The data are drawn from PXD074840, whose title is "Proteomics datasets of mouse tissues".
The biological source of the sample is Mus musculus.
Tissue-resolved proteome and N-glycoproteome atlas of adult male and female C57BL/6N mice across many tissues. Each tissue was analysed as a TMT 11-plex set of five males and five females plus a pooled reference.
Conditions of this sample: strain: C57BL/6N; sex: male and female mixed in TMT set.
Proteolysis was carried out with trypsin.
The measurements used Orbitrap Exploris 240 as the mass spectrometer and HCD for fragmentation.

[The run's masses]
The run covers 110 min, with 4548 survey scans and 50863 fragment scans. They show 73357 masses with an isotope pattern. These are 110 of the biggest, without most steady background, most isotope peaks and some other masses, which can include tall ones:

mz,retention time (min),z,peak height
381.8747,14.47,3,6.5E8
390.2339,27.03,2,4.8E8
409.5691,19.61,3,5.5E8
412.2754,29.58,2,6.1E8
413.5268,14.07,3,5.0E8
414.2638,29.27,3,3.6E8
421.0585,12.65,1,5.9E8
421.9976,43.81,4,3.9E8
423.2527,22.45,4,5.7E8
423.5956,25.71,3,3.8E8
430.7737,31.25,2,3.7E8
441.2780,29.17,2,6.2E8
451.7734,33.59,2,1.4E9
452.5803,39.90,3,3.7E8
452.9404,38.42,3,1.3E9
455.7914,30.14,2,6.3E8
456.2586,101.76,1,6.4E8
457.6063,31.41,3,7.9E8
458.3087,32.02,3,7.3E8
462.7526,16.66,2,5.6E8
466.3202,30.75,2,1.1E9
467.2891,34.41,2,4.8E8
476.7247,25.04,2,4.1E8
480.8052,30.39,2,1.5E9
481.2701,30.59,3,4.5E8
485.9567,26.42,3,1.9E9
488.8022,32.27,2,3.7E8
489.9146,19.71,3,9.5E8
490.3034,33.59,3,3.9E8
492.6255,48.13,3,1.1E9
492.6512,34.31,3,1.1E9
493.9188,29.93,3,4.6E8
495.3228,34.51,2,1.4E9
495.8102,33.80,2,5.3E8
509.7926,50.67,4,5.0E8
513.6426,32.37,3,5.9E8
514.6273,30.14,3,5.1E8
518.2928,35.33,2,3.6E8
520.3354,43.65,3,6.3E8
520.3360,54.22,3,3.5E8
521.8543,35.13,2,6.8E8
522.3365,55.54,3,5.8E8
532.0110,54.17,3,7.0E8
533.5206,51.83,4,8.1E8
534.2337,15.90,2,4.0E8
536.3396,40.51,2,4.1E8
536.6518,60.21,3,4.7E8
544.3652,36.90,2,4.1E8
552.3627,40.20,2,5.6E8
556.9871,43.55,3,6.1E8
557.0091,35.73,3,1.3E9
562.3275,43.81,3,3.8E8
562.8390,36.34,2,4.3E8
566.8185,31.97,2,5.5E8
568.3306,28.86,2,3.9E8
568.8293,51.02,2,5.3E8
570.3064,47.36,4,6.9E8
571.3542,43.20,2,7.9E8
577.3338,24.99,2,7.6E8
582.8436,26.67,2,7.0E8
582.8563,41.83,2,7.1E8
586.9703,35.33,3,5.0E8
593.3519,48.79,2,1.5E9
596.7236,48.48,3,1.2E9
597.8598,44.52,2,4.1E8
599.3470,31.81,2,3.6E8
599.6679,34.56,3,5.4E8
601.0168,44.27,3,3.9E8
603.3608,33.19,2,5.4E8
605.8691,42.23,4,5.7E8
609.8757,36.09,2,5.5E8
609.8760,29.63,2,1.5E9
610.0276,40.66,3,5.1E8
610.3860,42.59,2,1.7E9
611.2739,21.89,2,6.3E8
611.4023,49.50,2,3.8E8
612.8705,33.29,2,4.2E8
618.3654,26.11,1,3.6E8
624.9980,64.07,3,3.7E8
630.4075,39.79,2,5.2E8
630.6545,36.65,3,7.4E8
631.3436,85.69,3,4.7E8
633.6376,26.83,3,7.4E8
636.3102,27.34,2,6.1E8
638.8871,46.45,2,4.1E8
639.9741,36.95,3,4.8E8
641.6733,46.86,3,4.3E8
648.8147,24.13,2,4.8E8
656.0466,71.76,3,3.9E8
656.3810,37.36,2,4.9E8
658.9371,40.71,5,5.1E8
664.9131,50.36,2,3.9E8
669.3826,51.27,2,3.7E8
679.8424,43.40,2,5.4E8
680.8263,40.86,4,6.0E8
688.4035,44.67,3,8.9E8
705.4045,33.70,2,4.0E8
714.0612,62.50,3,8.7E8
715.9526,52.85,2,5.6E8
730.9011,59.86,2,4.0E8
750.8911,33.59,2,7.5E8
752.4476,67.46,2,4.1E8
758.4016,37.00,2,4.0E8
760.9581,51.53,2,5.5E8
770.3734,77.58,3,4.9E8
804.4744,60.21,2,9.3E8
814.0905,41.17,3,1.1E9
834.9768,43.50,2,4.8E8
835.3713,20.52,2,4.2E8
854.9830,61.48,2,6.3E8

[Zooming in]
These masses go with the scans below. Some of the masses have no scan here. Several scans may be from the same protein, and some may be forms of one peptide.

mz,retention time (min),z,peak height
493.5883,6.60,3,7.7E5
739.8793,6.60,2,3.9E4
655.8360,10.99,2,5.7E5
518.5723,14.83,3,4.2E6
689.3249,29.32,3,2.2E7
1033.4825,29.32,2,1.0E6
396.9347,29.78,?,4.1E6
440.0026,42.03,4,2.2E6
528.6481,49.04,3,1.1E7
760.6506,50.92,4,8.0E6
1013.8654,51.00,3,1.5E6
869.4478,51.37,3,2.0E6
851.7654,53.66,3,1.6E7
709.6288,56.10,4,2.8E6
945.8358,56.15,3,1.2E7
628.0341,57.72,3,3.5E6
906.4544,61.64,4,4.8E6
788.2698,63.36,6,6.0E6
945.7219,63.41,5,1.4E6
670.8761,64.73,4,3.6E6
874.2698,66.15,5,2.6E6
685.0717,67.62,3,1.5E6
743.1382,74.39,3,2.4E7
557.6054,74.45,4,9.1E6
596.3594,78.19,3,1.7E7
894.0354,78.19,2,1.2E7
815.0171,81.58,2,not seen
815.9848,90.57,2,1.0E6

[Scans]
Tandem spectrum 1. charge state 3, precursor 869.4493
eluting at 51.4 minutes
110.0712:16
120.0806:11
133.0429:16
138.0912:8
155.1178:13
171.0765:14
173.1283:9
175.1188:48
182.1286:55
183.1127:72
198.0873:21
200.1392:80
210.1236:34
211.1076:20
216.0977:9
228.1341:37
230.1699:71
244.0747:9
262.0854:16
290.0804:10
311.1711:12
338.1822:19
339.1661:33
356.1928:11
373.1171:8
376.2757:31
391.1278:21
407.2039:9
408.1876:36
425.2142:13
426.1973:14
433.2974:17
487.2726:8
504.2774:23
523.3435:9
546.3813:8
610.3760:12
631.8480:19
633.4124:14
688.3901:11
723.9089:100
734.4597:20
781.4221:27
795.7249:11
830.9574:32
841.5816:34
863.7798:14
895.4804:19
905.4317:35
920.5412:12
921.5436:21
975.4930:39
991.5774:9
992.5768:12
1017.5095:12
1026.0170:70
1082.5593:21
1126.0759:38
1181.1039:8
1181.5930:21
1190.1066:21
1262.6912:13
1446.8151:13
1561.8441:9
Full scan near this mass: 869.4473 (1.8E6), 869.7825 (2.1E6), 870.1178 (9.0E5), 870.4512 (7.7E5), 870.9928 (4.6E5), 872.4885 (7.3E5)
First choice: QVQSLTC(+57.02)EVDALK(+229.16)GTNESLER - 99%
Protein: Vimentin (Vim, P20152)
Matched peaks: 133.0429 [immonium C(cam)], 175.1188 [y1], 198.0873 [int. QS-H2O], 200.1392 [a2], 210.1236 [b2-H2O], 211.1076 [b2-NH3], 216.0977 [int. QS], 228.1341 [b2], 230.1699 [cleaved tag], 244.0747 [int. TC(+57.02)-H2O], 262.0854 [int. TC(+57.02)], 290.0804 [int. C(+57.02)E], 338.1822 [b3-H2O], 339.1661 [b3-NH3], 356.1928 [b3], 373.1171 [int. TC(+57.02)E-H2O], 391.1278 [int. TC(+57.02)E], 425.2142 [b4-H2O], 426.1973 [b4-NH3], 504.2774 [y4], 631.8480 [y9^2], 688.3901 [y10^2], 723.9089 [y11^2], 781.4221 [y12^2], 830.9574 [y13^2], 863.7798 [p-NH3^3], 895.4804 [y14^2], 905.4317 [y8], 975.4930 [y15^2], 1017.5095 [y16-NH3^2], 1026.0170 [y16^2], 1082.5593 [y17^2], 1126.0759 [y18^2], 1181.1039 [y19-H2O^2], 1181.5930 [y19-NH3^2], 1190.1066 [y19^2], 1262.6912 [y9], 1446.8151 [y11], 1561.8441 [y12]

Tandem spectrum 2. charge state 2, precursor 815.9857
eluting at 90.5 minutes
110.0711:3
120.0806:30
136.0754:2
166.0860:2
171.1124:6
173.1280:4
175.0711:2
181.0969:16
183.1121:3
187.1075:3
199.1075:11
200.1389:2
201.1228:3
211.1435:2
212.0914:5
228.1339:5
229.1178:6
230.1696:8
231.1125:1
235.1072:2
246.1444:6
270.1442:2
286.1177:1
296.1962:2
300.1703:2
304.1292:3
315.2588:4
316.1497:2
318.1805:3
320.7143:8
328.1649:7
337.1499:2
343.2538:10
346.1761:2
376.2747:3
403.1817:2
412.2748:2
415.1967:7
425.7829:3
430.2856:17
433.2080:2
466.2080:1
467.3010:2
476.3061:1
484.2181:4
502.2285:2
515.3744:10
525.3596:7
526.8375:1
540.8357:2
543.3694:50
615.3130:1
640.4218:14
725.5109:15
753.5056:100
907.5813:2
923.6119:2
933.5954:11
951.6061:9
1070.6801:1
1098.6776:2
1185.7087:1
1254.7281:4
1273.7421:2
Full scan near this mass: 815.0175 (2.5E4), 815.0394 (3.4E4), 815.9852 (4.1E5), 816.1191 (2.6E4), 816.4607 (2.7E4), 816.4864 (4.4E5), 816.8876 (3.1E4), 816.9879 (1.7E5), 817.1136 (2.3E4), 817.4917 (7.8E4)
First choice: (+229.16)-ISLPLPTFSSLNL - 99%
Protein: Vimentin (Vim, P20152)
Matched peaks: 120.0806 [immonium F], 171.1124 [int. PT-CO], 173.1280 [int. SL-CO], 175.0711 [int. SS], 181.0969 [int. PT-H2O], 183.1121 [int. SL-H2O], 199.1075 [int. PT], 201.1228 [int. SL], 211.1435 [int. LP], 228.1339 [y2-H2O], 229.1178 [y2-NH3], 230.1696 [cleaved tag], 235.1072 [int. FS], 246.1444 [y2], 315.2588 [a1], 328.1649 [int. PTF-H2O], 343.2538 [b1], 346.1761 [int. PTF], 412.2748 [b2-H2O], 430.2856 [b2], 433.2080 [int. PTFS], 515.3744 [a3], 525.3596 [b3-H2O], 543.3694 [b3], 640.4218 [b4], 725.5109 [a5], 753.5056 [b5], 923.6119 [a7], 933.5954 [b7-H2O], 951.6061 [b7], 1070.6801 [a8], 1098.6776 [b8], 1185.7087 [b9], 1254.7281 [b10-H2O]

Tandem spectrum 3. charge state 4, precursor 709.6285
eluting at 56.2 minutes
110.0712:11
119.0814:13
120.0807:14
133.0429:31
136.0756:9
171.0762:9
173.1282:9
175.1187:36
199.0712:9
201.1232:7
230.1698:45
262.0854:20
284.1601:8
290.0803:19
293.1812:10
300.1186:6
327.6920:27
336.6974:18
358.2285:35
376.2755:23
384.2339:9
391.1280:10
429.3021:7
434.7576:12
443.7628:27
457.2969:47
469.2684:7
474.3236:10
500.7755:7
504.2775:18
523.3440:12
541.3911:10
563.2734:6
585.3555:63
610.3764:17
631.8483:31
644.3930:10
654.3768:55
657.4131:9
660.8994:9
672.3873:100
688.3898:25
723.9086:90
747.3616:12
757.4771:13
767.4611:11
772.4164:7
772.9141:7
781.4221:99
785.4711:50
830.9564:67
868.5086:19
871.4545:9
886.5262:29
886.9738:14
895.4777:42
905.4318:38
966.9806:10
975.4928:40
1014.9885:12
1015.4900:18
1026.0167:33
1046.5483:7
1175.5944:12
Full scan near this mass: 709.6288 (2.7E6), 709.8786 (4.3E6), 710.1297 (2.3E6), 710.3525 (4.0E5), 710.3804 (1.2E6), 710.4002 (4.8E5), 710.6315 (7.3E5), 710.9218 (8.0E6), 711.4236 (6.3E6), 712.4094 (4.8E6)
Against scan 1, this peptide measures about 229.16 Da heavier. The peaks in common include that scan's y9^2, y10^2, y11^2, y12^2, y13^2, y14^2, y15^2 and y16^2. Moved by the same mass: that scan's b2 to 457.2969, b3 to 585.3555.
First choice: (+229.16)-QVQSLTC(+57.02)EVDALK(+229.16)GTNESLER - 99%
Protein: Vimentin (Vim, P20152)
Matched peaks: 133.0429 [immonium C(cam)], 173.1282 [int. SL-CO], 175.1187 [y1], 201.1232 [int. SL], 230.1698 [cleaved tag], 262.0854 [int. TC(+57.02)], 290.0803 [int. C(+57.02)E], 358.2285 [b1], 391.1280 [int. TC(+57.02)E], 429.3021 [a2], 457.2969 [b2], 504.2775 [y4], 585.3555 [b3], 631.8483 [y9^2], 644.3930 [a4], 654.3768 [b4-H2O], 657.4131 [int. DALK(+229.16)], 672.3873 [b4], 688.3898 [y10^2], 723.9086 [y11^2], 747.3616 [y6], 757.4771 [a5], 767.4611 [b5-H2O], 772.4164 [y12-H2O^2], 772.9141 [y12-NH3^2], 781.4221 [y12^2], 785.4711 [b5], 830.9564 [y13^2], 868.5086 [b6-H2O], 886.5262 [b6], 895.4777 [y14^2], 905.4318 [y8], 966.9806 [y15-NH3^2], 975.4928 [y15^2], 1026.0167 [y16^2], 1046.5483 [b7], 1175.5944 [b8]

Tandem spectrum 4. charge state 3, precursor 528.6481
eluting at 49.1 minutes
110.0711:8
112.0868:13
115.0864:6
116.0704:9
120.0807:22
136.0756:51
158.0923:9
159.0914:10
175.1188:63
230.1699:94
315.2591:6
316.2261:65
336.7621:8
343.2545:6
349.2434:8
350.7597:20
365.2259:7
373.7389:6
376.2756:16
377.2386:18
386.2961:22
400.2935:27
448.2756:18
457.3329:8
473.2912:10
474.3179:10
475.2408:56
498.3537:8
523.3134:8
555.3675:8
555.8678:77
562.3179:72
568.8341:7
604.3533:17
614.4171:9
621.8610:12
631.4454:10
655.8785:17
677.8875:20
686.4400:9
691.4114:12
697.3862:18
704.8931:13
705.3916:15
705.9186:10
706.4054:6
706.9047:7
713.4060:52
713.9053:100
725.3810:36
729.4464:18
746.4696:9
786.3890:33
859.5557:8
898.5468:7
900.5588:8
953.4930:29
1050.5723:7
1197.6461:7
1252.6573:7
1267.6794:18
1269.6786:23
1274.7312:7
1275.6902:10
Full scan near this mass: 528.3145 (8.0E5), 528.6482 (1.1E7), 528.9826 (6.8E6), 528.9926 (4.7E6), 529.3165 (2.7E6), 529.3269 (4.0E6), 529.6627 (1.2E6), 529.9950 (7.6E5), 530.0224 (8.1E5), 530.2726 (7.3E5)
First choice: (+229.16)-FANYIDK(+229.16)VR - 99%
Protein: Vimentin (Vim, P20152)
Matched peaks: 112.0868 [immonium R-NH3], 120.0807 [immonium F], 136.0756 [immonium Y], 158.0923 [y1-NH3], 175.1188 [y1], 230.1699 [cleaved tag], 316.2261 [y3^2], 349.2434 [a1], 365.2259 [y4-NH3^2], 373.7389 [y4^2], 377.2386 [b1], 448.2756 [b2], 562.3179 [b3], 568.8341 [y7^2], 604.3533 [y8^2], 614.4171 [y3-NH3], 631.4454 [y3], 655.8785 [b7^2], 697.3862 [a4], 725.3810 [b4], 729.4464 [y4-NH3], 746.4696 [y4], 859.5557 [y5], 953.4930 [b6]

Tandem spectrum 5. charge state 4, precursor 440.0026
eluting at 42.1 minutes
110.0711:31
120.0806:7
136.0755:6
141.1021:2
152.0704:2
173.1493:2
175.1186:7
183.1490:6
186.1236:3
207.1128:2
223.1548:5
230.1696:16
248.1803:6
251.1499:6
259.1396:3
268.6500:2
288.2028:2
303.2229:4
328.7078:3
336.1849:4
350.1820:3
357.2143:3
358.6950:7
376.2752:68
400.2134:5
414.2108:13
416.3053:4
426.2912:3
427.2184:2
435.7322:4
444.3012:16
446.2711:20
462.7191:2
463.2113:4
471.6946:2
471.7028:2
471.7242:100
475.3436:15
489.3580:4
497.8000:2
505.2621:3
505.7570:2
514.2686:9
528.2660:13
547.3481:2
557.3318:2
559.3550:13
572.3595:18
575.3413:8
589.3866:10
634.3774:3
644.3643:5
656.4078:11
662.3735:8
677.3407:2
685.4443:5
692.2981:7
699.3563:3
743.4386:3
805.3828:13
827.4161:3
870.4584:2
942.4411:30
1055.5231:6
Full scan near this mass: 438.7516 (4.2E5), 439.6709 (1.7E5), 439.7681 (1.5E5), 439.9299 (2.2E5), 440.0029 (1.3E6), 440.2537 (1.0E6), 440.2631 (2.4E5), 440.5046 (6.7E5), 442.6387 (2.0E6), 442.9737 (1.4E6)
First choice: HLREYQDLLNVK(+229.16) - 99%
Protein: Vimentin (Vim, P20152) (or a close relative)
Matched peaks: 110.0711 [immonium H], 136.0755 [immonium Y], 223.1548 [a2], 230.1696 [cleaved tag], 251.1499 [b2], 268.6500 [b4^2], 350.1820 [b5^2], 376.2752 [y1], 414.2108 [b6^2], 462.7191 [b7-H2O^2], 463.2113 [b7-NH3^2], 471.7242 [b7^2], 475.3436 [y2], 528.2660 [b8^2], 572.3595 [y3-NH3], 589.3866 [y3], 685.4443 [y4-NH3], 699.3563 [b5], 827.4161 [b6], 942.4411 [b7], 1055.5231 [b8]

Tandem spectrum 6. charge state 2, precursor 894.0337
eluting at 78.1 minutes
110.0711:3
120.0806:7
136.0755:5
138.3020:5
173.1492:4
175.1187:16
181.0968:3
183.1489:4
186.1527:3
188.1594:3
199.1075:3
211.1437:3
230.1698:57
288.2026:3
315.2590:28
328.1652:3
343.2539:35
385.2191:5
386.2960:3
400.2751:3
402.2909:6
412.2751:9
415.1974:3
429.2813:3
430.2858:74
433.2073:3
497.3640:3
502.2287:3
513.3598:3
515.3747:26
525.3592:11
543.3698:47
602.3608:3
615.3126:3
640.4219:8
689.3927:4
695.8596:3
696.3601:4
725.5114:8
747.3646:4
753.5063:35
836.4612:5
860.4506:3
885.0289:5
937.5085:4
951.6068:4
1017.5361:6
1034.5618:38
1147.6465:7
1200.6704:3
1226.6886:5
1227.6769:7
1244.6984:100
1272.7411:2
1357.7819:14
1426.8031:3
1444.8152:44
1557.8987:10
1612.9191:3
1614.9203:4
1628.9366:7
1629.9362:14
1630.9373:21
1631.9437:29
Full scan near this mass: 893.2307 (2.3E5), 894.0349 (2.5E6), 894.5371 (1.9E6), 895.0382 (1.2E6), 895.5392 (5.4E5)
Against scan 2, the neutral mass is about 156.10 Da heavier. The peaks in common include scan 2's b1, b2, b3, b4, b5 and b7.
First choice: (+229.16)-ISLPLPTFSSLNLR - 99%
Protein: Vimentin (Vim, P20152)
Matched peaks: 120.0806 [immonium F], 175.1187 [y1], 181.0968 [int. PT-H2O], 183.1489 [int. LP-CO], 199.1075 [int. PT], 211.1437 [int. LP], 230.1698 [cleaved tag], 288.2026 [y2], 315.2590 [a1], 343.2539 [b1], 385.2191 [y3-NH3], 402.2909 [a2], 412.2751 [b2-H2O], 430.2858 [b2], 433.2073 [int. PTFS], 515.3747 [a3], 525.3592 [b3-H2O], 543.3698 [b3], 602.3608 [y5], 640.4219 [b4], 689.3927 [y6], 725.5114 [a5], 753.5063 [b5], 836.4612 [y7], 885.0289 [p-H2O^2], 937.5085 [y8], 951.6068 [b7], 1017.5361 [y9-NH3], 1034.5618 [y9], 1147.6465 [y10], 1226.6886 [y11-H2O], 1227.6769 [y11-NH3], 1244.6984 [y11], 1272.7411 [b10], 1357.7819 [y12], 1426.8031 [y13-H2O], 1444.8152 [y13]

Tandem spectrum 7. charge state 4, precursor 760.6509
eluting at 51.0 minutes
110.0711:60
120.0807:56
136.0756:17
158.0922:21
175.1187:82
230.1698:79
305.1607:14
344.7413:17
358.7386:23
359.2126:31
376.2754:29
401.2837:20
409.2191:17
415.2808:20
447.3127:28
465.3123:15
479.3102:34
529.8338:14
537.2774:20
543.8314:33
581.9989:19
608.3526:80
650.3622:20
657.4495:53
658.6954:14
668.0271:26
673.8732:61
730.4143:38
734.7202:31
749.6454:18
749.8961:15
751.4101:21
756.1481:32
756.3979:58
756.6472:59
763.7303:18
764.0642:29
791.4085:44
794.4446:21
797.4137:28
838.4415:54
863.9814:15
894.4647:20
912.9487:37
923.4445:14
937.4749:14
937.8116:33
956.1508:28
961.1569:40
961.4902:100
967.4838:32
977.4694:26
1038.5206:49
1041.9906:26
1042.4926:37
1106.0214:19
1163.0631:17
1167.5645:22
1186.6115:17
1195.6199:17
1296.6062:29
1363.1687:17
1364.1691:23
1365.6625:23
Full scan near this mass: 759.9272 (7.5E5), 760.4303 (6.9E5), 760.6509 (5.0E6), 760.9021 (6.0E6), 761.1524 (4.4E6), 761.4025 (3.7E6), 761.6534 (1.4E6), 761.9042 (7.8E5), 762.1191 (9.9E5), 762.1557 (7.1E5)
First choice: (+229.16)-EK(+229.16)LQEEMLQREEAESTLQSFR - 99%
Protein: Vimentin (Vim, P20152)
Matched peaks: 120.0807 [immonium F], 158.0922 [y1-NH3], 175.1187 [y1], 230.1698 [cleaved tag], 305.1607 [y2-NH3], 358.7386 [b2^2], 359.2126 [b1], 409.2191 [y3], 415.2808 [b3^2], 479.3102 [b4^2], 537.2774 [y4], 543.8314 [b5^2], 581.9989 [b10^3], 608.3526 [b6^2], 650.3622 [y5], 668.0271 [b12^3], 673.8732 [b7^2], 730.4143 [b8^2], 734.7202 [b14^3], 751.4101 [y6], 756.1481 [p-H2O^4], 756.3979 [p-NH3^4], 756.6472 [p-NH3^4 iso1], 763.7303 [b15^3], 764.0642 [b15^3 iso1], 794.4446 [b9^2], 797.4137 [b16^3], 838.4415 [y7], 863.9814 [b10-NH3^2], 894.4647 [y20^3], 912.9487 [y15^2], 967.4838 [y8], 977.4694 [y16^2], 1038.5206 [y9], 1041.9906 [y17^2], 1042.4926 [y17^2 iso1], 1106.0214 [y18^2], 1167.5645 [y10], 1186.6115 [b16-H2O^2], 1195.6199 [b16^2], 1296.6062 [y11]

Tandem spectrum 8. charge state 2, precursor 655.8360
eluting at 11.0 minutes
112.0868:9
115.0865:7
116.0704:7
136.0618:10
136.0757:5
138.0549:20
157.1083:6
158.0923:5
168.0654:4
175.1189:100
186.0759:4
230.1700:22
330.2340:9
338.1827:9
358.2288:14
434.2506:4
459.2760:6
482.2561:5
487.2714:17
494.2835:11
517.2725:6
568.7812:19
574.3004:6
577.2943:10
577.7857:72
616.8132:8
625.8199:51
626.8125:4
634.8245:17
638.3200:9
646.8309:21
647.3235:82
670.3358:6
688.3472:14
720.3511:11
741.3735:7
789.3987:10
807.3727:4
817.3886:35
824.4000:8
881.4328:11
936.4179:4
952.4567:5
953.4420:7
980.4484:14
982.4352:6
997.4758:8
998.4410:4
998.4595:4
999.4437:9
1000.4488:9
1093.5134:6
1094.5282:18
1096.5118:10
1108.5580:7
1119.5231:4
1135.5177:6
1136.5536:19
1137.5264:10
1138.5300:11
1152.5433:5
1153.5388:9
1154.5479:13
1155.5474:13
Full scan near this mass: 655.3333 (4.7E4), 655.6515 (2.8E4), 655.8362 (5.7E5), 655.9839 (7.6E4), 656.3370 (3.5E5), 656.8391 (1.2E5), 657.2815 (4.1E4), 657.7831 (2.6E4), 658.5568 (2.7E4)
First choice: (+229.16)-QESNEYRR - 99%
Protein: Vimentin (Vim, P20152)
Matched peaks: 112.0868 [immonium R-NH3], 136.0757 [immonium Y], 157.1083 [y1-H2O], 158.0923 [y1-NH3], 175.1189 [y1], 230.1700 [cleaved tag], 330.2340 [a1], 358.2288 [b1], 459.2760 [a2], 487.2714 [b2], 494.2835 [y3], 568.7812 [b7^2], 574.3004 [b3], 646.8309 [p-H2O^2], 647.3235 [p-NH3^2], 670.3358 [b4-H2O], 688.3472 [b4], 789.3987 [a5], 807.3727 [y6-NH3], 817.3886 [b5], 824.4000 [y6], 936.4179 [y7-NH3], 952.4567 [a6], 953.4420 [y7], 980.4484 [b6], 1108.5580 [a7], 1119.5231 [b7-NH3], 1136.5536 [b7]

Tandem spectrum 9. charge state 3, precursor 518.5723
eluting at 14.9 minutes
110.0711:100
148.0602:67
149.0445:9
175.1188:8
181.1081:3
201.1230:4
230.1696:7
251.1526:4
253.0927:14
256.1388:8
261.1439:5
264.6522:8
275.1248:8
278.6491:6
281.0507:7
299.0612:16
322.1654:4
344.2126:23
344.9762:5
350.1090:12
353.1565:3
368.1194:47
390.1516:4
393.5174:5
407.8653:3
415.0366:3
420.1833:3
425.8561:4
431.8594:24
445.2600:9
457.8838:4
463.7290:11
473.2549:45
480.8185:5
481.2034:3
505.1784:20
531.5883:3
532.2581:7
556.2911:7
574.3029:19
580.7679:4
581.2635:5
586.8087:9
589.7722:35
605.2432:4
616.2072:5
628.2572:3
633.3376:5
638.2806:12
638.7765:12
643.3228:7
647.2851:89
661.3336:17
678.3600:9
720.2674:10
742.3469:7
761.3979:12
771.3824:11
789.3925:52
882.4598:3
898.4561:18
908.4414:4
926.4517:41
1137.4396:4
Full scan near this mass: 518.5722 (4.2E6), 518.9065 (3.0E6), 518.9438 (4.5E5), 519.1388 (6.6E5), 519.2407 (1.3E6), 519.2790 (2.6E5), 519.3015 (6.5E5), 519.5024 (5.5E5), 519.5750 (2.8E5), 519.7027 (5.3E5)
First choice: (+229.16)-NETSQHHDDLE - 99%
Protein: Vimentin (Vim, P20152)
Matched peaks: 110.0711 [immonium H], 148.0602 [y1], 230.1696 [cleaved tag], 253.0927 [int. HD], 261.1439 [y2], 275.1248 [int. HH], 344.2126 [b1], 353.1565 [int. SQH], 368.1194 [int. HDD], 390.1516 [int. HHD], 445.2600 [a2], 463.7290 [b6^2], 473.2549 [b2], 481.2034 [int. HDDL], 505.1784 [int. HHDD], 532.2581 [b7^2], 556.2911 [b3-H2O], 574.3029 [b3], 580.7679 [b8-H2O^2], 581.2635 [b8-NH3^2], 589.7722 [b8^2], 628.2572 [y5], 633.3376 [a4], 638.2806 [b9-H2O^2], 638.7765 [b9-NH3^2], 643.3228 [b4-H2O], 647.2851 [b9^2], 661.3336 [b4], 761.3979 [a5], 771.3824 [b5-H2O], 789.3925 [b5], 898.4561 [a6], 908.4414 [b6-H2O], 926.4517 [b6]

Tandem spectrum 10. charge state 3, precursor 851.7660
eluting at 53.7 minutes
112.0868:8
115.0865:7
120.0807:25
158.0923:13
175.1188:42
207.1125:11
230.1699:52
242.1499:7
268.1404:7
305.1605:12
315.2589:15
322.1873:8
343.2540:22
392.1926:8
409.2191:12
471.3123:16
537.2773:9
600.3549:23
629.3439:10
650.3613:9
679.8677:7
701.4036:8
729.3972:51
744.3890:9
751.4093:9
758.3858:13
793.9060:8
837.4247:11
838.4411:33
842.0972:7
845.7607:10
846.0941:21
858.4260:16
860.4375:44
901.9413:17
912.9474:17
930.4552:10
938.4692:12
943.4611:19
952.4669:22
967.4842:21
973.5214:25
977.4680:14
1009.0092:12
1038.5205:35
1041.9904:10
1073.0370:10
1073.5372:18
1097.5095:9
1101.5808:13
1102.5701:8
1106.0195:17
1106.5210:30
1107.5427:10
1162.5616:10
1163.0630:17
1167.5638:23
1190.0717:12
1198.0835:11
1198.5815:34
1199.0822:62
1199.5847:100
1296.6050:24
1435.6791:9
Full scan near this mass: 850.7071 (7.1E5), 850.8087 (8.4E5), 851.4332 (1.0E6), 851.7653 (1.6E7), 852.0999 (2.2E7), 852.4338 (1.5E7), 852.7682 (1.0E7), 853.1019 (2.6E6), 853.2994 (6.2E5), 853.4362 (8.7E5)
Compared with scan 7, the neutral mass is about 486.30 Da lighter. Shared peaks include that scan's y8, y9, y10, y11, y15^2, y16^2, y17^2 and y18^2. Moved by the same mass, divided by the ion's charge: scan 7's b16^2 to 952.4669 (b14^2 here).
First choice: (+229.16)-LQEEMLQREEAESTLQSFR - 99%
Protein: Vimentin (Vim, P20152)
Matched peaks: 112.0868 [immonium R-NH3], 120.0807 [immonium F], 158.0923 [y1-NH3], 175.1188 [y1], 230.1699 [cleaved tag], 242.1499 [int. LQ], 305.1605 [y2-NH3], 315.2589 [a1], 322.1873 [y2], 343.2540 [b1], 392.1926 [y3-NH3], 409.2191 [y3], 471.3123 [b2], 537.2773 [y4], 600.3549 [b3], 629.3439 [b8^2], 650.3613 [y5], 701.4036 [a4], 729.3972 [b4], 751.4093 [y6], 758.3858 [b10^2], 793.9060 [b11^2], 838.4411 [y7], 845.7607 [p-H2O^3], 846.0941 [p-NH3^3], 858.4260 [b12^2], 860.4375 [b5], 901.9413 [b13^2], 912.9474 [y15^2], 943.4611 [b14-H2O^2], 952.4669 [b14^2], 967.4842 [y8], 973.5214 [b6], 977.4680 [y16^2], 1009.0092 [b15^2], 1038.5205 [y9], 1041.9904 [y17^2], 1073.0370 [b16^2], 1073.5372 [b16^2 iso1], 1097.5095 [y18-NH3^2], 1101.5808 [b7], 1106.0195 [y18^2], 1106.5210 [y18^2 iso1], 1107.5427 [b17-H2O^2], 1167.5638 [y10], 1296.6050 [y11], 1435.6791 [y12-NH3]

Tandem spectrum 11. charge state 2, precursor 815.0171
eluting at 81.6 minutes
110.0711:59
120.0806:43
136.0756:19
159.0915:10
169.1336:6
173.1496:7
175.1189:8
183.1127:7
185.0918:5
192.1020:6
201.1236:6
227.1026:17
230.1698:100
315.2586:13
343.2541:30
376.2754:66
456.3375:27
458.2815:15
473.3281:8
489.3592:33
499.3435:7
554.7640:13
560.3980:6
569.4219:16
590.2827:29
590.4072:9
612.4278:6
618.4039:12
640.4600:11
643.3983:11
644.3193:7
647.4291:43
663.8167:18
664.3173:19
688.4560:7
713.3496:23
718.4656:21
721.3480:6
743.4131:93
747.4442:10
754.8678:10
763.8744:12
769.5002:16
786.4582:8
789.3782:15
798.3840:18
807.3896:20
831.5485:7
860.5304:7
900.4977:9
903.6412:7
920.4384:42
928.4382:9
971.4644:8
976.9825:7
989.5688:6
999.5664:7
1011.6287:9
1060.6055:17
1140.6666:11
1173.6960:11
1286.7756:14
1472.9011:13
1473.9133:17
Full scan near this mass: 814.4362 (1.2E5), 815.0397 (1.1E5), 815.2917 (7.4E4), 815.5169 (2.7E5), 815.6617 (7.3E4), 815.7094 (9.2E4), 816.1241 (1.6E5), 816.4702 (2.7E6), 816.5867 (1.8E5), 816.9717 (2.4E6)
First choice: (+229.16)-ILLAELEQ(+0.98)LK(+229.16) - 99%
Protein: Vimentin (Vim, P20152)
Matched peaks: 230.1698 [cleaved tag], 315.2586 [a1], 343.2541 [b1], 376.2754 [y1], 456.3375 [b2], 489.3592 [y2], 569.4219 [b3], 618.4039 [y3], 640.4600 [b4], 747.4442 [y4], 769.5002 [b5], 860.5304 [y5], 989.5688 [y6], 1011.6287 [b7], 1060.6055 [y7], 1140.6666 [b8], 1173.6960 [y8], 1286.7756 [y9]

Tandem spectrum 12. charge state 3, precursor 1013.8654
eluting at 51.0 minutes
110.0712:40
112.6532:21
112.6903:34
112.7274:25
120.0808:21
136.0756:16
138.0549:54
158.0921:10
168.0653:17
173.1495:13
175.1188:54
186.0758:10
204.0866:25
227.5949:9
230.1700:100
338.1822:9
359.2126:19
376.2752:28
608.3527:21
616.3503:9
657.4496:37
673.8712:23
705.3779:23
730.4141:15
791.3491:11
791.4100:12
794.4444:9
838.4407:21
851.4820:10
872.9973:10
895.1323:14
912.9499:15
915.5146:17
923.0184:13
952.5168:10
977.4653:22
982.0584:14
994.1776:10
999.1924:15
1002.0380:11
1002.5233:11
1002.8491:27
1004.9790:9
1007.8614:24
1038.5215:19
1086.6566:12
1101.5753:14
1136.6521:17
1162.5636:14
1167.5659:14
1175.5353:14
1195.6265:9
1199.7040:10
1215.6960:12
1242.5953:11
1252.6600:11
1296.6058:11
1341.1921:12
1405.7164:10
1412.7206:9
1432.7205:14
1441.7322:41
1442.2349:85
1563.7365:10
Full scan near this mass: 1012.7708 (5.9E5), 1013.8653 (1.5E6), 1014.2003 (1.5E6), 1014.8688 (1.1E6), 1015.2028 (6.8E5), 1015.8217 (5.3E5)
Same neutral mass as scan 7, in a different charge state and at about the same time. Shared peaks include that scan's b16^2, y1, y7, y9, y10, y11, y15^2 and y16^2.
First choice: (+229.16)-EK(+229.16)LQEEMLQREEAESTLQSFR - 99%
Protein: Vimentin (Vim, P20152)
Matched peaks: 120.0808 [immonium F], 158.0921 [y1-NH3], 175.1188 [y1], 230.1700 [cleaved tag], 359.2126 [b1], 608.3527 [b6^2], 673.8712 [b7^2], 730.4141 [b8^2], 794.4444 [b9^2], 838.4407 [y7], 912.9499 [y15^2], 977.4653 [y16^2], 1007.8614 [p-H2O^3], 1038.5215 [y9], 1086.6566 [b5], 1101.5753 [b14^2], 1162.5636 [y19^2], 1167.5659 [y10], 1195.6265 [b16^2], 1215.6960 [b6], 1296.6058 [y11], 1341.1921 [y20^2], 1563.7365 [y13-NH3]

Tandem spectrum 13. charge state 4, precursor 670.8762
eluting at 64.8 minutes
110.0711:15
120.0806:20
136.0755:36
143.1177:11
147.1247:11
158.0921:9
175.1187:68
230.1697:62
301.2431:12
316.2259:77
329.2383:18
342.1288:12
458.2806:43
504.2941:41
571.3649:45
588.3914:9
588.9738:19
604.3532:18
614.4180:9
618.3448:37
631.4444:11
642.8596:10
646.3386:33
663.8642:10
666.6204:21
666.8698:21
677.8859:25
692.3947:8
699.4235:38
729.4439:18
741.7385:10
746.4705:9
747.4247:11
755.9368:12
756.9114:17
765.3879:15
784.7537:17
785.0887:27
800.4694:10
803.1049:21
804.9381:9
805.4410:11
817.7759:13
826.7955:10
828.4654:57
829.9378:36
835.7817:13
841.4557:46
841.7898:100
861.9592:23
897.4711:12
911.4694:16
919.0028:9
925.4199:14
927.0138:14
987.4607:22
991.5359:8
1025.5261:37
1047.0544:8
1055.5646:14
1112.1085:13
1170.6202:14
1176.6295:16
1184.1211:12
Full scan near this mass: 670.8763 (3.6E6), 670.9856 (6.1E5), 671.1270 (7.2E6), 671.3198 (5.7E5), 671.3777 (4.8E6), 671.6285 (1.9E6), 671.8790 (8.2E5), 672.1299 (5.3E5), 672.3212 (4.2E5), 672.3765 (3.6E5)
Against scan 4, this peptide measures about 1096.55 Da heavier. The peaks in common include that scan's y1, y3, y3^2, y4 and y8^2.
First choice: (+229.16)-VELQELNDRFANYIDK(+229.16)VR - 99%
Protein: Vimentin (Vim, P20152)
Matched peaks: 120.0806 [immonium F], 136.0755 [immonium Y], 158.0921 [y1-NH3], 175.1187 [y1], 230.1697 [cleaved tag], 301.2431 [a1], 316.2259 [y3^2], 329.2383 [b1], 458.2806 [b2], 504.2941 [y10^3], 571.3649 [b3], 604.3532 [y8^2], 614.4180 [y3-NH3], 618.3448 [y13^3], 631.4444 [y3], 663.8642 [b9^2], 666.6204 [p-NH3^4], 666.8698 [p-NH3^4 iso1], 677.8859 [y9^2], 699.4235 [b4], 729.4439 [y4-NH3], 741.7385 [y16^3], 746.4705 [y4], 747.4247 [y10-NH3^2], 755.9368 [y10^2], 784.7537 [y17^3], 785.0887 [y17^3 iso1], 800.4694 [a5], 803.1049 [b16^3], 804.9381 [y11-NH3^2], 805.4410 [y11-NH3^2 iso1], 828.4654 [b5], 829.9378 [b12^2], 861.9592 [y12-NH3^2], 911.4694 [b13^2], 927.0138 [y13^2], 991.5359 [y14^2], 1025.5261 [b15^2], 1047.0544 [y15-NH3^2], 1055.5646 [y15^2], 1112.1085 [y16^2], 1170.6202 [b8], 1176.6295 [y17^2]

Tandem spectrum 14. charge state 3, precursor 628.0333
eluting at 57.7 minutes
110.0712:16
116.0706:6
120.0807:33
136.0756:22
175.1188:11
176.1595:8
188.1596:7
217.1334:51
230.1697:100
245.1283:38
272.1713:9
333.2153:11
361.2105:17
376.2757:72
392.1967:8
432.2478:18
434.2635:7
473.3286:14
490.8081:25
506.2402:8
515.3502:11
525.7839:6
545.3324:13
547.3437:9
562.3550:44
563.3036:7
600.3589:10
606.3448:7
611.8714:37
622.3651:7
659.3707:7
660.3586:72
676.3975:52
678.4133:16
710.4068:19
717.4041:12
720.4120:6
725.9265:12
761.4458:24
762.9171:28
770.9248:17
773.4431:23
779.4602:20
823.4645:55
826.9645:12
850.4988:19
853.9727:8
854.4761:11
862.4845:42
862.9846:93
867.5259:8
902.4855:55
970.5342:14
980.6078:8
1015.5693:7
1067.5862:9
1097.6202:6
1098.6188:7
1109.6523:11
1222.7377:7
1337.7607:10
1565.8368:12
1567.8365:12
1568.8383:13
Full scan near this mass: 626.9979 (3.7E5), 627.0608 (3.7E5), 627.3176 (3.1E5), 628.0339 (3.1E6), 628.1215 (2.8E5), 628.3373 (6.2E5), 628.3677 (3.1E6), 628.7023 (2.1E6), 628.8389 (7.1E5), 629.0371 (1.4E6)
First choice: (+229.16)-MALDIEIATYRK(+229.16) - 99%
Protein: Vimentin (Vim, P20152) (or a close relative)
Matched peaks: 136.0756 [immonium Y], 230.1697 [cleaved tag], 333.2153 [a1], 361.2105 [b1], 376.2757 [y1], 432.2478 [b2], 434.2635 [y5^2], 490.8081 [y6^2], 515.3502 [y2-NH3], 545.3324 [b3], 611.8714 [y8^2], 660.3586 [b4], 678.4133 [y3-NH3], 725.9265 [y10^2], 761.4458 [y11^2], 773.4431 [b5], 779.4602 [y4-NH3], 850.4988 [y5-NH3], 867.5259 [y5], 902.4855 [b6], 980.6078 [y6], 1015.5693 [b7], 1109.6523 [y7], 1222.7377 [y8], 1337.7607 [y9]

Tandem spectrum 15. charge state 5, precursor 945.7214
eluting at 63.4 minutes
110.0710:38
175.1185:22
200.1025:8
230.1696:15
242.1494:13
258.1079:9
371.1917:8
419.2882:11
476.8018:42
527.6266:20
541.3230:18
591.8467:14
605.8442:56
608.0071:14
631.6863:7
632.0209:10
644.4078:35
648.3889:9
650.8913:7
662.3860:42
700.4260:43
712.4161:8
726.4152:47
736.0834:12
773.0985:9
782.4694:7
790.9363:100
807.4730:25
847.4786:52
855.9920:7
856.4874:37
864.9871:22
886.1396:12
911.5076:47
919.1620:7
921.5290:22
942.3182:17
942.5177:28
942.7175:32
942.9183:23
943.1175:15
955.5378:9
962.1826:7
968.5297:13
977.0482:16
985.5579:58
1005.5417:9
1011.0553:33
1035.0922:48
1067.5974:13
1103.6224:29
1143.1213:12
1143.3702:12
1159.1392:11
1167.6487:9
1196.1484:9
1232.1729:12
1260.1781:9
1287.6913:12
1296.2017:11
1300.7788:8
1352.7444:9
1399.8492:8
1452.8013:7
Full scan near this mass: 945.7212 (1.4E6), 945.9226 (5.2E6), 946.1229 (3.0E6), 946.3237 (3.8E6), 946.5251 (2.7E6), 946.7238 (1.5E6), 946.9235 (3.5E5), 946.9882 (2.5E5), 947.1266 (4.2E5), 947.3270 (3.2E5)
First choice: (+229.16)-K(+229.16)LHDEEIQELQAQIQEQHVQIDVDVSK(+229.16)PDLTAALR - 99%
Protein: Vimentin (Vim, P20152)
Matched peaks: 110.0710 [immonium H], 175.1185 [y1], 200.1025 [int. QA], 230.1696 [cleaved tag], 242.1494 [int. IQ], 258.1079 [int. QE], 371.1917 [int. EIQ], 419.2882 [b3^2], 476.8018 [b4^2], 527.6266 [b9^3], 541.3230 [b5^2], 605.8442 [b6^2], 608.0071 [b11^3], 631.6863 [b12^3], 632.0209 [b12^3 iso1], 644.4078 [y6], 650.8913 [y10^2], 662.3860 [b7^2], 700.4260 [y11^2], 726.4152 [b8^2], 736.0834 [y18^3], 790.9363 [b9^2], 807.4730 [y13^2], 847.4786 [b10^2], 856.4874 [y8], 864.9871 [y14^2], 886.1396 [b18^3], 911.5076 [b11^2], 919.1620 [b19^3], 921.5290 [y15^2], 942.3182 [p-NH3^5], 942.5177 [p-NH3^5 iso1], 942.7175 [p-NH3^5 iso2], 942.9183 [p-NH3^5 iso3], 968.5297 [y24^3], 977.0482 [y16-NH3^2], 985.5579 [y16^2], 1011.0553 [b13^2], 1035.0922 [y17^2], 1067.5974 [b14^2], 1103.6224 [y18^2], 1159.1392 [y19-NH3^2], 1167.6487 [y19^2], 1196.1484 [b16^2], 1232.1729 [y20^2], 1260.1781 [b17^2], 1287.6913 [y21-NH3^2], 1296.2017 [y21^2], 1300.7788 [y10], 1352.7444 [y22^2], 1399.8492 [y11]

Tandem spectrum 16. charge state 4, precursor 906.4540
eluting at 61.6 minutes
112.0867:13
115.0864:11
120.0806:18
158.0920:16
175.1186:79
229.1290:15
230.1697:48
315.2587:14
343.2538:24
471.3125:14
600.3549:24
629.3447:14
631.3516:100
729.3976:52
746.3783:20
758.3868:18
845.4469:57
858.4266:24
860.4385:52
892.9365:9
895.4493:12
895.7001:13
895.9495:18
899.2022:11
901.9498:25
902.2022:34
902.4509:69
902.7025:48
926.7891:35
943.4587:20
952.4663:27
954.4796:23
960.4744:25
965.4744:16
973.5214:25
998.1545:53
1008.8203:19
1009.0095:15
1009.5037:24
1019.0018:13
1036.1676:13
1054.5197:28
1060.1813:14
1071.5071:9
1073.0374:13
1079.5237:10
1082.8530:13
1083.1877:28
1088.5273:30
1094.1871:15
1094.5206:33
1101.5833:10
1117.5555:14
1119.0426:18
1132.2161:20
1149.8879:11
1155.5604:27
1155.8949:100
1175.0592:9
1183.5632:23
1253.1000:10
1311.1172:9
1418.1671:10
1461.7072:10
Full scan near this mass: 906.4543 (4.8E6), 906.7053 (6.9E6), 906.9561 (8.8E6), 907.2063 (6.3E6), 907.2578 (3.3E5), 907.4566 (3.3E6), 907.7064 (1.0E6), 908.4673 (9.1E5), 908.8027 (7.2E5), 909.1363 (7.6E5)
Against scan 10, the neutral mass is about 1069.51 Da heavier. Recurring here: that scan's b8^2, b10^2, b12^2, b13^2, b14^2, b15^2, b16^2 and y1.
First choice: (+229.16)-LQEEMLQREEAESTLQSFRQDVDNASLAR - 99%
Protein: Vimentin (Vim, P20152)
Matched peaks: 112.0867 [immonium R-NH3], 120.0806 [immonium F], 158.0920 [y1-NH3], 175.1186 [y1], 229.1290 [y2-NH3], 230.1697 [cleaved tag], 315.2587 [a1], 343.2538 [b1], 471.3125 [b2], 600.3549 [b3], 629.3447 [b8^2], 631.3516 [y6], 729.3976 [b4], 746.3783 [y7], 758.3868 [b10^2], 845.4469 [y8], 858.4266 [b12^2], 860.4385 [b5], 892.9365 [b13-H2O^2], 901.9498 [b13^2], 902.2022 [p-NH3^4], 902.4509 [y16-NH3^2], 926.7891 [b21^3], 952.4663 [b14^2], 954.4796 [y17^2], 960.4744 [y9], 965.4744 [y25^3], 973.5214 [b6], 998.1545 [b23^3], 1009.0095 [b15^2], 1009.5037 [b15^2 iso1], 1019.0018 [y18^2], 1036.1676 [b24^3], 1054.5197 [y19^2], 1071.5071 [y10-NH3], 1073.0374 [b16^2], 1088.5273 [y10], 1094.1871 [y28^3], 1094.5206 [y28^3 iso1], 1101.5833 [b7], 1119.0426 [y20^2], 1175.0592 [y21-NH3^2], 1183.5632 [y21^2], 1253.1000 [y22-NH3^2], 1461.7072 [y13-NH3]

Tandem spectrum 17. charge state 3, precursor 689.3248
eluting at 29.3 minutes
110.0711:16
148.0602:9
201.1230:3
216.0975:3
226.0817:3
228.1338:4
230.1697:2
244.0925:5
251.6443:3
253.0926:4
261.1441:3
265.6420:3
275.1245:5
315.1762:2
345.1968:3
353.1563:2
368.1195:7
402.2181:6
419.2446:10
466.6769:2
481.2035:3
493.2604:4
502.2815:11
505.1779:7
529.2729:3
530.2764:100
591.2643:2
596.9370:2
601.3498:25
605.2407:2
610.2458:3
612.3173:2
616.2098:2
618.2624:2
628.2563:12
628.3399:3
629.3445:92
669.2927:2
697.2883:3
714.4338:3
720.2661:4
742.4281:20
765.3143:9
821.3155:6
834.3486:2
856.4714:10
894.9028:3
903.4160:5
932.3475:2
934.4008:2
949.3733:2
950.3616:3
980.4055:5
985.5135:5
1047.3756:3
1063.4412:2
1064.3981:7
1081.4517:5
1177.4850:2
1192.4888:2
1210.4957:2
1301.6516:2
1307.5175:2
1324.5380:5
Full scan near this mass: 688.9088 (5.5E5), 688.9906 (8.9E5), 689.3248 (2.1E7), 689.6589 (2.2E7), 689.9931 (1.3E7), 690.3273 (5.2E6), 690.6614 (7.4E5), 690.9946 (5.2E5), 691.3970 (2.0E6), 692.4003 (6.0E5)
Against scan 9, the neutral mass is about 512.26 Da heavier. The peaks in common include that scan's y1, y2 and y5. Moved by the same mass, divided by the ion's charge: scan 9's b1 to 856.4714 (b6 here), b2 to 985.5135 (b7 here), b5 to 1301.6516 (b10 here), b9^2 to 903.4160 (b14^2 here).
First choice: (+229.16)-DGQVINETSQHHDDLE - 99%
Protein: Vimentin (Vim, P20152)
Matched peaks: 110.0711 [immonium H], 148.0602 [y1], 216.0975 [int. SQ], 226.0817 [int. NE-H2O], 228.1338 [int. QV], 230.1697 [cleaved tag], 244.0925 [int. NE], 253.0926 [int. HD], 261.1441 [y2], 275.1245 [int. HH], 345.1968 [b1], 353.1563 [int. SQH], 368.1195 [int. HDD], 402.2181 [b2], 481.2035 [int. HDDL], 502.2815 [a3], 505.1779 [int. HHDD], 530.2764 [b3], 601.3498 [a4], 610.2458 [y5-H2O], 612.3173 [b4-NH3], 628.2563 [y5], 629.3445 [b4], 714.4338 [a5], 742.4281 [b5], 765.3143 [y6], 856.4714 [b6], 894.9028 [b14-NH3^2], 903.4160 [b14^2], 980.4055 [y8], 985.5135 [b7], 1063.4412 [y9-H2O], 1081.4517 [y9], 1192.4888 [y10-H2O], 1210.4957 [y10], 1301.6516 [b10], 1307.5175 [y11-NH3], 1324.5380 [y11]

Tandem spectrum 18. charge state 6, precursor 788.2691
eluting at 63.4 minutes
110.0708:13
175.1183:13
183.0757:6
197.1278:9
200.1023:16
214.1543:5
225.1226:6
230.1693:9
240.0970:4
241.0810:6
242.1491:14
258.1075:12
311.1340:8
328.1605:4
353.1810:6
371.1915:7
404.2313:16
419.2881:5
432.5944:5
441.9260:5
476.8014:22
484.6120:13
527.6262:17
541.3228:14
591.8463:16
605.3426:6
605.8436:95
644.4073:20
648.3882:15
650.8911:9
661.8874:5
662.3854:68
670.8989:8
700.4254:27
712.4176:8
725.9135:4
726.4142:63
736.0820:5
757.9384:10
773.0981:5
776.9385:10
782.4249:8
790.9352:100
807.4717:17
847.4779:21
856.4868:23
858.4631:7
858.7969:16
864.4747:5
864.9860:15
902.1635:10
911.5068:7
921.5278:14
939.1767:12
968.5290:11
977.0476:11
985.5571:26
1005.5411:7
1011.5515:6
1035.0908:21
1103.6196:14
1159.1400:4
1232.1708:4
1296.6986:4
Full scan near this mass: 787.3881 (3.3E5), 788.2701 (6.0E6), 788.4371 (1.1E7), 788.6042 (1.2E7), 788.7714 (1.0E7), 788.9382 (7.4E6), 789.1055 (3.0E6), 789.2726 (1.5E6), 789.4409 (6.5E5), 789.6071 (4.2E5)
Same neutral mass as scan 15, in a different charge state and at about the same time. Recurring here: scan 15's y14^2, y15^2, y16^2, y17^2, y18^2, y18^3, y20^2 and y24^3.
First choice: (+229.16)-K(+229.16)LHDEEIQELQAQIQEQHVQIDVDVSK(+229.16)PDLTAALR - 99%
Protein: Vimentin (Vim, P20152)
Matched peaks: 110.0708 [immonium H], 175.1183 [y1], 200.1023 [int. QA], 214.1543 [int. IQ-CO], 230.1693 [cleaved tag], 240.0970 [int. QE-H2O], 242.1491 [int. IQ], 258.1075 [int. QE], 328.1605 [int. QAQ], 353.1810 [int. EIQ-H2O], 371.1915 [int. EIQ], 404.2313 [b6^3], 419.2881 [b3^2], 441.9260 [b7^3], 476.8014 [b4^2], 484.6120 [b8^3], 527.6262 [b9^3], 541.3228 [b5^2], 605.8436 [b6^2], 644.4073 [y6], 650.8911 [y10^2], 662.3854 [b7^2], 700.4254 [y11^2], 726.4142 [b8^2], 736.0820 [y18^3], 757.9384 [y12^2], 782.4249 [b9-NH3^2], 790.9352 [b9^2], 807.4717 [y13^2], 847.4779 [b10^2], 856.4868 [y8], 864.4747 [y21^3], 864.9860 [y14^2], 902.1635 [y22^3], 911.5068 [b11^2], 921.5278 [y15^2], 968.5290 [y24^3], 977.0476 [y16-NH3^2], 985.5571 [y16^2], 1035.0908 [y17^2], 1103.6196 [y18^2], 1159.1400 [y19-NH3^2], 1232.1708 [y20^2]

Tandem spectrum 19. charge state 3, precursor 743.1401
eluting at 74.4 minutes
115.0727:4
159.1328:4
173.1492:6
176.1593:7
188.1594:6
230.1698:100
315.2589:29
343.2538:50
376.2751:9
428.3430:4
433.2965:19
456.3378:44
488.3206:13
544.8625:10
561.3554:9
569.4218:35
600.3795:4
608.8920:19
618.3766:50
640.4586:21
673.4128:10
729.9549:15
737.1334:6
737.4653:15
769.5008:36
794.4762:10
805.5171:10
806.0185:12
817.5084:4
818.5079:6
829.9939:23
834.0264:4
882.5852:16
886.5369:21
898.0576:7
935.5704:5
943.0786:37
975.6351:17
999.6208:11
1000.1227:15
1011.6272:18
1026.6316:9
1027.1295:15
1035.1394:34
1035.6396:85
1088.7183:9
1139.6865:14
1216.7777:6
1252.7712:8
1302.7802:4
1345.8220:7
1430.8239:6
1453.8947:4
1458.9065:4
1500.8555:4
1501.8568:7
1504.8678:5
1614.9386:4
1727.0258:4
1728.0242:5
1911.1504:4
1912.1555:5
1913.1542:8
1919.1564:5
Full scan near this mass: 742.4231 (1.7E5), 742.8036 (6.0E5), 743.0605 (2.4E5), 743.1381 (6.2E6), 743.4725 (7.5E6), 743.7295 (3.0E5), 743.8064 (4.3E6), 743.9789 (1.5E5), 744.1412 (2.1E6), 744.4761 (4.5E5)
Relative to scan 11, the neutral mass is about 598.38 Da heavier. Recurring here: scan 11's b1, b2, b3, b4, b5, b7 and y1. Moved by the same mass: scan 11's y3 to 1216.7777 (y7 here), y4 to 1345.8220 (y8 here), y5 to 1458.9065 (y9 here).
First choice: (+229.16)-ILLAELEQLK(+229.16)GQGK(+229.16) - 99%
Protein: Vimentin (Vim, P20152)
Matched peaks: 230.1698 [cleaved tag], 315.2589 [a1], 343.2538 [b1], 376.2751 [y1], 428.3430 [a2], 433.2965 [y2], 456.3378 [b2], 488.3206 [y5^2], 544.8625 [y6^2], 561.3554 [y3], 569.4218 [b3], 600.3795 [y7-NH3^2], 608.8920 [y7^2], 618.3766 [y4], 640.4586 [b4], 673.4128 [y8^2], 729.9549 [y9^2], 737.1334 [p-H2O^3], 737.4653 [p-NH3^3], 769.5008 [b5], 794.4762 [y10^2], 805.5171 [b10^2], 806.0185 [b10^2 iso1], 829.9939 [y11^2], 834.0264 [b11^2], 882.5852 [b6], 886.5369 [y12^2], 898.0576 [b12^2], 943.0786 [y13^2], 975.6351 [y5], 1011.6272 [b7], 1088.7183 [y6], 1139.6865 [b8], 1216.7777 [y7], 1252.7712 [b9], 1345.8220 [y8], 1458.9065 [y9]

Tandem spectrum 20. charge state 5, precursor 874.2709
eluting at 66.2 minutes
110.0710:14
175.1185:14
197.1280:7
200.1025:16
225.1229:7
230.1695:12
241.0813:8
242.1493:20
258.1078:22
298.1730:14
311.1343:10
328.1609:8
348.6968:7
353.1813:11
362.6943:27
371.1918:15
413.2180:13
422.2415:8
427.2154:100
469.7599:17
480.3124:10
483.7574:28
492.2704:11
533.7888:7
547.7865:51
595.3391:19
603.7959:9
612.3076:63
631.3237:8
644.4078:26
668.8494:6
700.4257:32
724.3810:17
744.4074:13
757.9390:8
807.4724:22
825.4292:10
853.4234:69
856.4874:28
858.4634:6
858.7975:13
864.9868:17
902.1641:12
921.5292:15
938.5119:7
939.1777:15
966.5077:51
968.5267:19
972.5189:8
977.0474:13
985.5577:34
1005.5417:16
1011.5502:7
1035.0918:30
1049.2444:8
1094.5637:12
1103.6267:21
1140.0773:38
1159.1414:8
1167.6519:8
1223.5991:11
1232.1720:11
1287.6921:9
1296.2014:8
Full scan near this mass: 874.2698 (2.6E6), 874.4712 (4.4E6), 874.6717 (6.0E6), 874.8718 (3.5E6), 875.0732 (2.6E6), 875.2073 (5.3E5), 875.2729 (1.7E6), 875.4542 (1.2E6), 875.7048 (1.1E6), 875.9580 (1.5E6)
Relative to scan 15, the neutral mass is about 357.25 Da lighter. Shared peaks include scan 15's y15^2, y16^2, y17^2, y18^2, y19^2, y20^2, y21^2 and y24^3. Moved by the same mass, divided by the ion's charge: that scan's b4^2 to 298.1730 (b3^2 here), b5^2 to 362.6943 (b4^2 here), b6^2 to 427.2154 (b5^2 here), b7^2 to 483.7574 (b6^2 here), b8^2 to 547.7865 (b7^2 here).
First choice: (+229.16)-LHDEEIQELQAQIQEQHVQIDVDVSK(+229.16)PDLTAALR - 99%
Protein: Vimentin (Vim, P20152)
Matched peaks: 110.0710 [immonium H], 175.1185 [y1], 200.1025 [int. QA], 230.1695 [cleaved tag], 242.1493 [int. IQ], 258.1078 [int. QE], 298.1730 [b3^2], 328.1609 [int. QAQ], 353.1813 [int. EIQ-H2O], 362.6943 [b4^2], 371.1918 [int. EIQ], 427.2154 [b5^2], 480.3124 [b2], 483.7574 [b6^2], 547.7865 [b7^2], 595.3391 [b3], 603.7959 [b8-NH3^2], 612.3076 [b8^2], 644.4078 [y6], 668.8494 [b9^2], 700.4257 [y11^2], 724.3810 [b4], 757.9390 [y12^2], 807.4724 [y13^2], 825.4292 [a5], 853.4234 [b5], 856.4874 [y8], 864.9868 [y14^2], 902.1641 [y22^3], 921.5292 [y15^2], 938.5119 [a6], 966.5077 [b6], 968.5267 [y24^3], 977.0474 [y16-NH3^2], 985.5577 [y16^2], 1035.0918 [y17^2], 1094.5637 [b7], 1103.6267 [y18^2], 1159.1414 [y19-NH3^2], 1167.6519 [y19^2], 1223.5991 [b8], 1232.1720 [y20^2], 1287.6921 [y21-NH3^2], 1296.2014 [y21^2]

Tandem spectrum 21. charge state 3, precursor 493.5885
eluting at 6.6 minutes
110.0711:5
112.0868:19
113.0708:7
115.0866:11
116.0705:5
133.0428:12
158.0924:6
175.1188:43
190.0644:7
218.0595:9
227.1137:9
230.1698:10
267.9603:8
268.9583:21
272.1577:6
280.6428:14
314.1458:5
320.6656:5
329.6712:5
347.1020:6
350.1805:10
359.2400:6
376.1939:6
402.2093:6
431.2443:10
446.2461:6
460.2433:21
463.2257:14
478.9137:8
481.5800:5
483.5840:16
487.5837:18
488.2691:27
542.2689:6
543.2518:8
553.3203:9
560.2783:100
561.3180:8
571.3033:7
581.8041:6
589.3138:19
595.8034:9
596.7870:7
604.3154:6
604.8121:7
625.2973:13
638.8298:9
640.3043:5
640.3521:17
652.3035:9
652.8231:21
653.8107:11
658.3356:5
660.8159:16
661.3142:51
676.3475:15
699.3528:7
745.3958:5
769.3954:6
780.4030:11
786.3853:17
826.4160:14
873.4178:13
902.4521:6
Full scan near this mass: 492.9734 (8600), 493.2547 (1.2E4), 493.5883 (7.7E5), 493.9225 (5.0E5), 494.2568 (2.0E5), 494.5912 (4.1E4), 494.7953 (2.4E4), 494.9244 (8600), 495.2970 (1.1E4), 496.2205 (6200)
First choice: (+229.16)-GGSGTSSRPSSNR - 99%
Protein: Vimentin (Vim, P20152)
Matched peaks: 112.0868 [immonium R-NH3], 158.0924 [y1-NH3], 175.1188 [y1], 230.1698 [cleaved tag], 280.6428 [y5^2], 350.1805 [y6-NH3^2], 376.1939 [y3], 402.2093 [y7^2], 431.2443 [b3], 460.2433 [b8^2], 463.2257 [y4], 487.5837 [p-H2O^3], 488.2691 [b4], 542.2689 [y5-H2O], 543.2518 [y5-NH3], 560.2783 [y5], 561.3180 [a5], 571.3033 [b5-H2O], 589.3138 [b5], 595.8034 [b11^2], 596.7870 [y12^2], 652.8231 [b12^2], 658.3356 [b6-H2O], 676.3475 [b6], 699.3528 [y6-NH3], 786.3853 [y7-NH3], 873.4178 [y8-NH3], 902.4521 [b8-NH3]

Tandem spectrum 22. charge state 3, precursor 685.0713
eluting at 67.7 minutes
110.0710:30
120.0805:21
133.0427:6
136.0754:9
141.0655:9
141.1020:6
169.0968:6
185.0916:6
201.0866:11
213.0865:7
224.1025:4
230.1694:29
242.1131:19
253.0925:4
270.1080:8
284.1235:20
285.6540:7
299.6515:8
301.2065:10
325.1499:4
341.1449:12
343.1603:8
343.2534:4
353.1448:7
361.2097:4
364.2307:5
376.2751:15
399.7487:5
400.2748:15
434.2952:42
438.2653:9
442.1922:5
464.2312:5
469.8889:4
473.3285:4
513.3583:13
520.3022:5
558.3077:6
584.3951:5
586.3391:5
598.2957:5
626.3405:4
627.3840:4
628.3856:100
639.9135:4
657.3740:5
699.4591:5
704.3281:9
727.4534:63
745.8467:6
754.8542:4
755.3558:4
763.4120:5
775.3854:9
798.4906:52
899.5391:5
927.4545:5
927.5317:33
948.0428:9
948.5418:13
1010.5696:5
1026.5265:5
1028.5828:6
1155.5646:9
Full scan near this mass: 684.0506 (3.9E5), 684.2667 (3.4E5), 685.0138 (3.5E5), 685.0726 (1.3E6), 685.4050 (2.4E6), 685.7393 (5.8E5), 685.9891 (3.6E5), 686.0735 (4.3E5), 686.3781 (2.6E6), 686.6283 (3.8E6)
First choice: (+229.16)-MALDDMISTLK(+229.16)K(+229.16) - 90%
Protein: T-complex protein 1 subunit gamma (Cct3, P80318)
Matched peaks: 230.1694 [cleaved tag], 361.2097 [b1], 376.2751 [y1], 639.9135 [y7^2], 775.3854 [b5]

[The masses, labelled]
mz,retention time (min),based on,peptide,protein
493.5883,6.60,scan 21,(+229.16)-GGSGTSSRPSSNR,Vim
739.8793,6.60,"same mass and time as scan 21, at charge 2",(+229.16)-GGSGTSSRPSSNR,Vim
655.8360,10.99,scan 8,(+229.16)-QESNEYRR,Vim
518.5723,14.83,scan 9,(+229.16)-NETSQHHDDLE,Vim
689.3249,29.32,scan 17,(+229.16)-DGQVINETSQHHDDLE,Vim
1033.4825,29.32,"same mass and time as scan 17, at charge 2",(+229.16)-DGQVINETSQHHDDLE,Vim
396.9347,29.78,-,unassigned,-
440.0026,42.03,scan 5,HLREYQDLLNVK(+229.16),Vim (or a close relative)
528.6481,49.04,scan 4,(+229.16)-FANYIDK(+229.16)VR,Vim
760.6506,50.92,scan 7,(+229.16)-EK(+229.16)LQEEMLQREEAESTLQSFR,Vim
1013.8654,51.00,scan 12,(+229.16)-EK(+229.16)LQEEMLQREEAESTLQSFR,Vim
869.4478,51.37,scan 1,QVQSLTC(+57.02)EVDALK(+229.16)GTNESLER,Vim
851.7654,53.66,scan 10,(+229.16)-LQEEMLQREEAESTLQSFR,Vim
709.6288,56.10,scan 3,(+229.16)-QVQSLTC(+57.02)EVDALK(+229.16)GTNESLER,Vim
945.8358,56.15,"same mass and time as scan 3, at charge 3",(+229.16)-QVQSLTC(+57.02)EVDALK(+229.16)GTNESLER,Vim
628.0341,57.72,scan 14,(+229.16)-MALDIEIATYRK(+229.16),Vim (or a close relative)
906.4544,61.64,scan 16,(+229.16)-LQEEMLQREEAESTLQSFRQDVDNASLAR,Vim
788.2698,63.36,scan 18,(+229.16)-K(+229.16)LHDEEIQELQAQIQEQHVQIDVDVSK(+229.16)PDLTAALR,Vim
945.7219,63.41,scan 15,(+229.16)-K(+229.16)LHDEEIQELQAQIQEQHVQIDVDVSK(+229.16)PDLTAALR,Vim
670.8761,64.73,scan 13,(+229.16)-VELQELNDRFANYIDK(+229.16)VR,Vim
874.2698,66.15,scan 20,(+229.16)-LHDEEIQELQAQIQEQHVQIDVDVSK(+229.16)PDLTAALR,Vim
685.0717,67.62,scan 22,(+229.16)-MALDDMISTLK(+229.16)K(+229.16),Cct3
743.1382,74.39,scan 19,(+229.16)-ILLAELEQLK(+229.16)GQGK(+229.16),Vim
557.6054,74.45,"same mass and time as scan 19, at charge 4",(+229.16)-ILLAELEQLK(+229.16)GQGK(+229.16),Vim
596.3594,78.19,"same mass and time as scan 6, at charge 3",(+229.16)-ISLPLPTFSSLNLR,Vim
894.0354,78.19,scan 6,(+229.16)-ISLPLPTFSSLNLR,Vim
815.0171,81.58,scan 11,(+229.16)-ILLAELEQ(+0.98)LK(+229.16),Vim
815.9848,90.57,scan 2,(+229.16)-ISLPLPTFSSLNL,Vim

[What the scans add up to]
- Scans 1, 2, 3, 4, 5, 6, 7, 8, 9, 10, 11, 12, 13, 14, 15, 16, 17, 18, 19, 20 and 21: 18 peptides of Vimentin (Vim, P20152). These scans cover residues 16-28, 105-122, 130-143, 187-217, 236-270, 314-342, 379-402, 411-424 and 451-466 of its 466 residues. 2 of the peptides could also come from a close relative.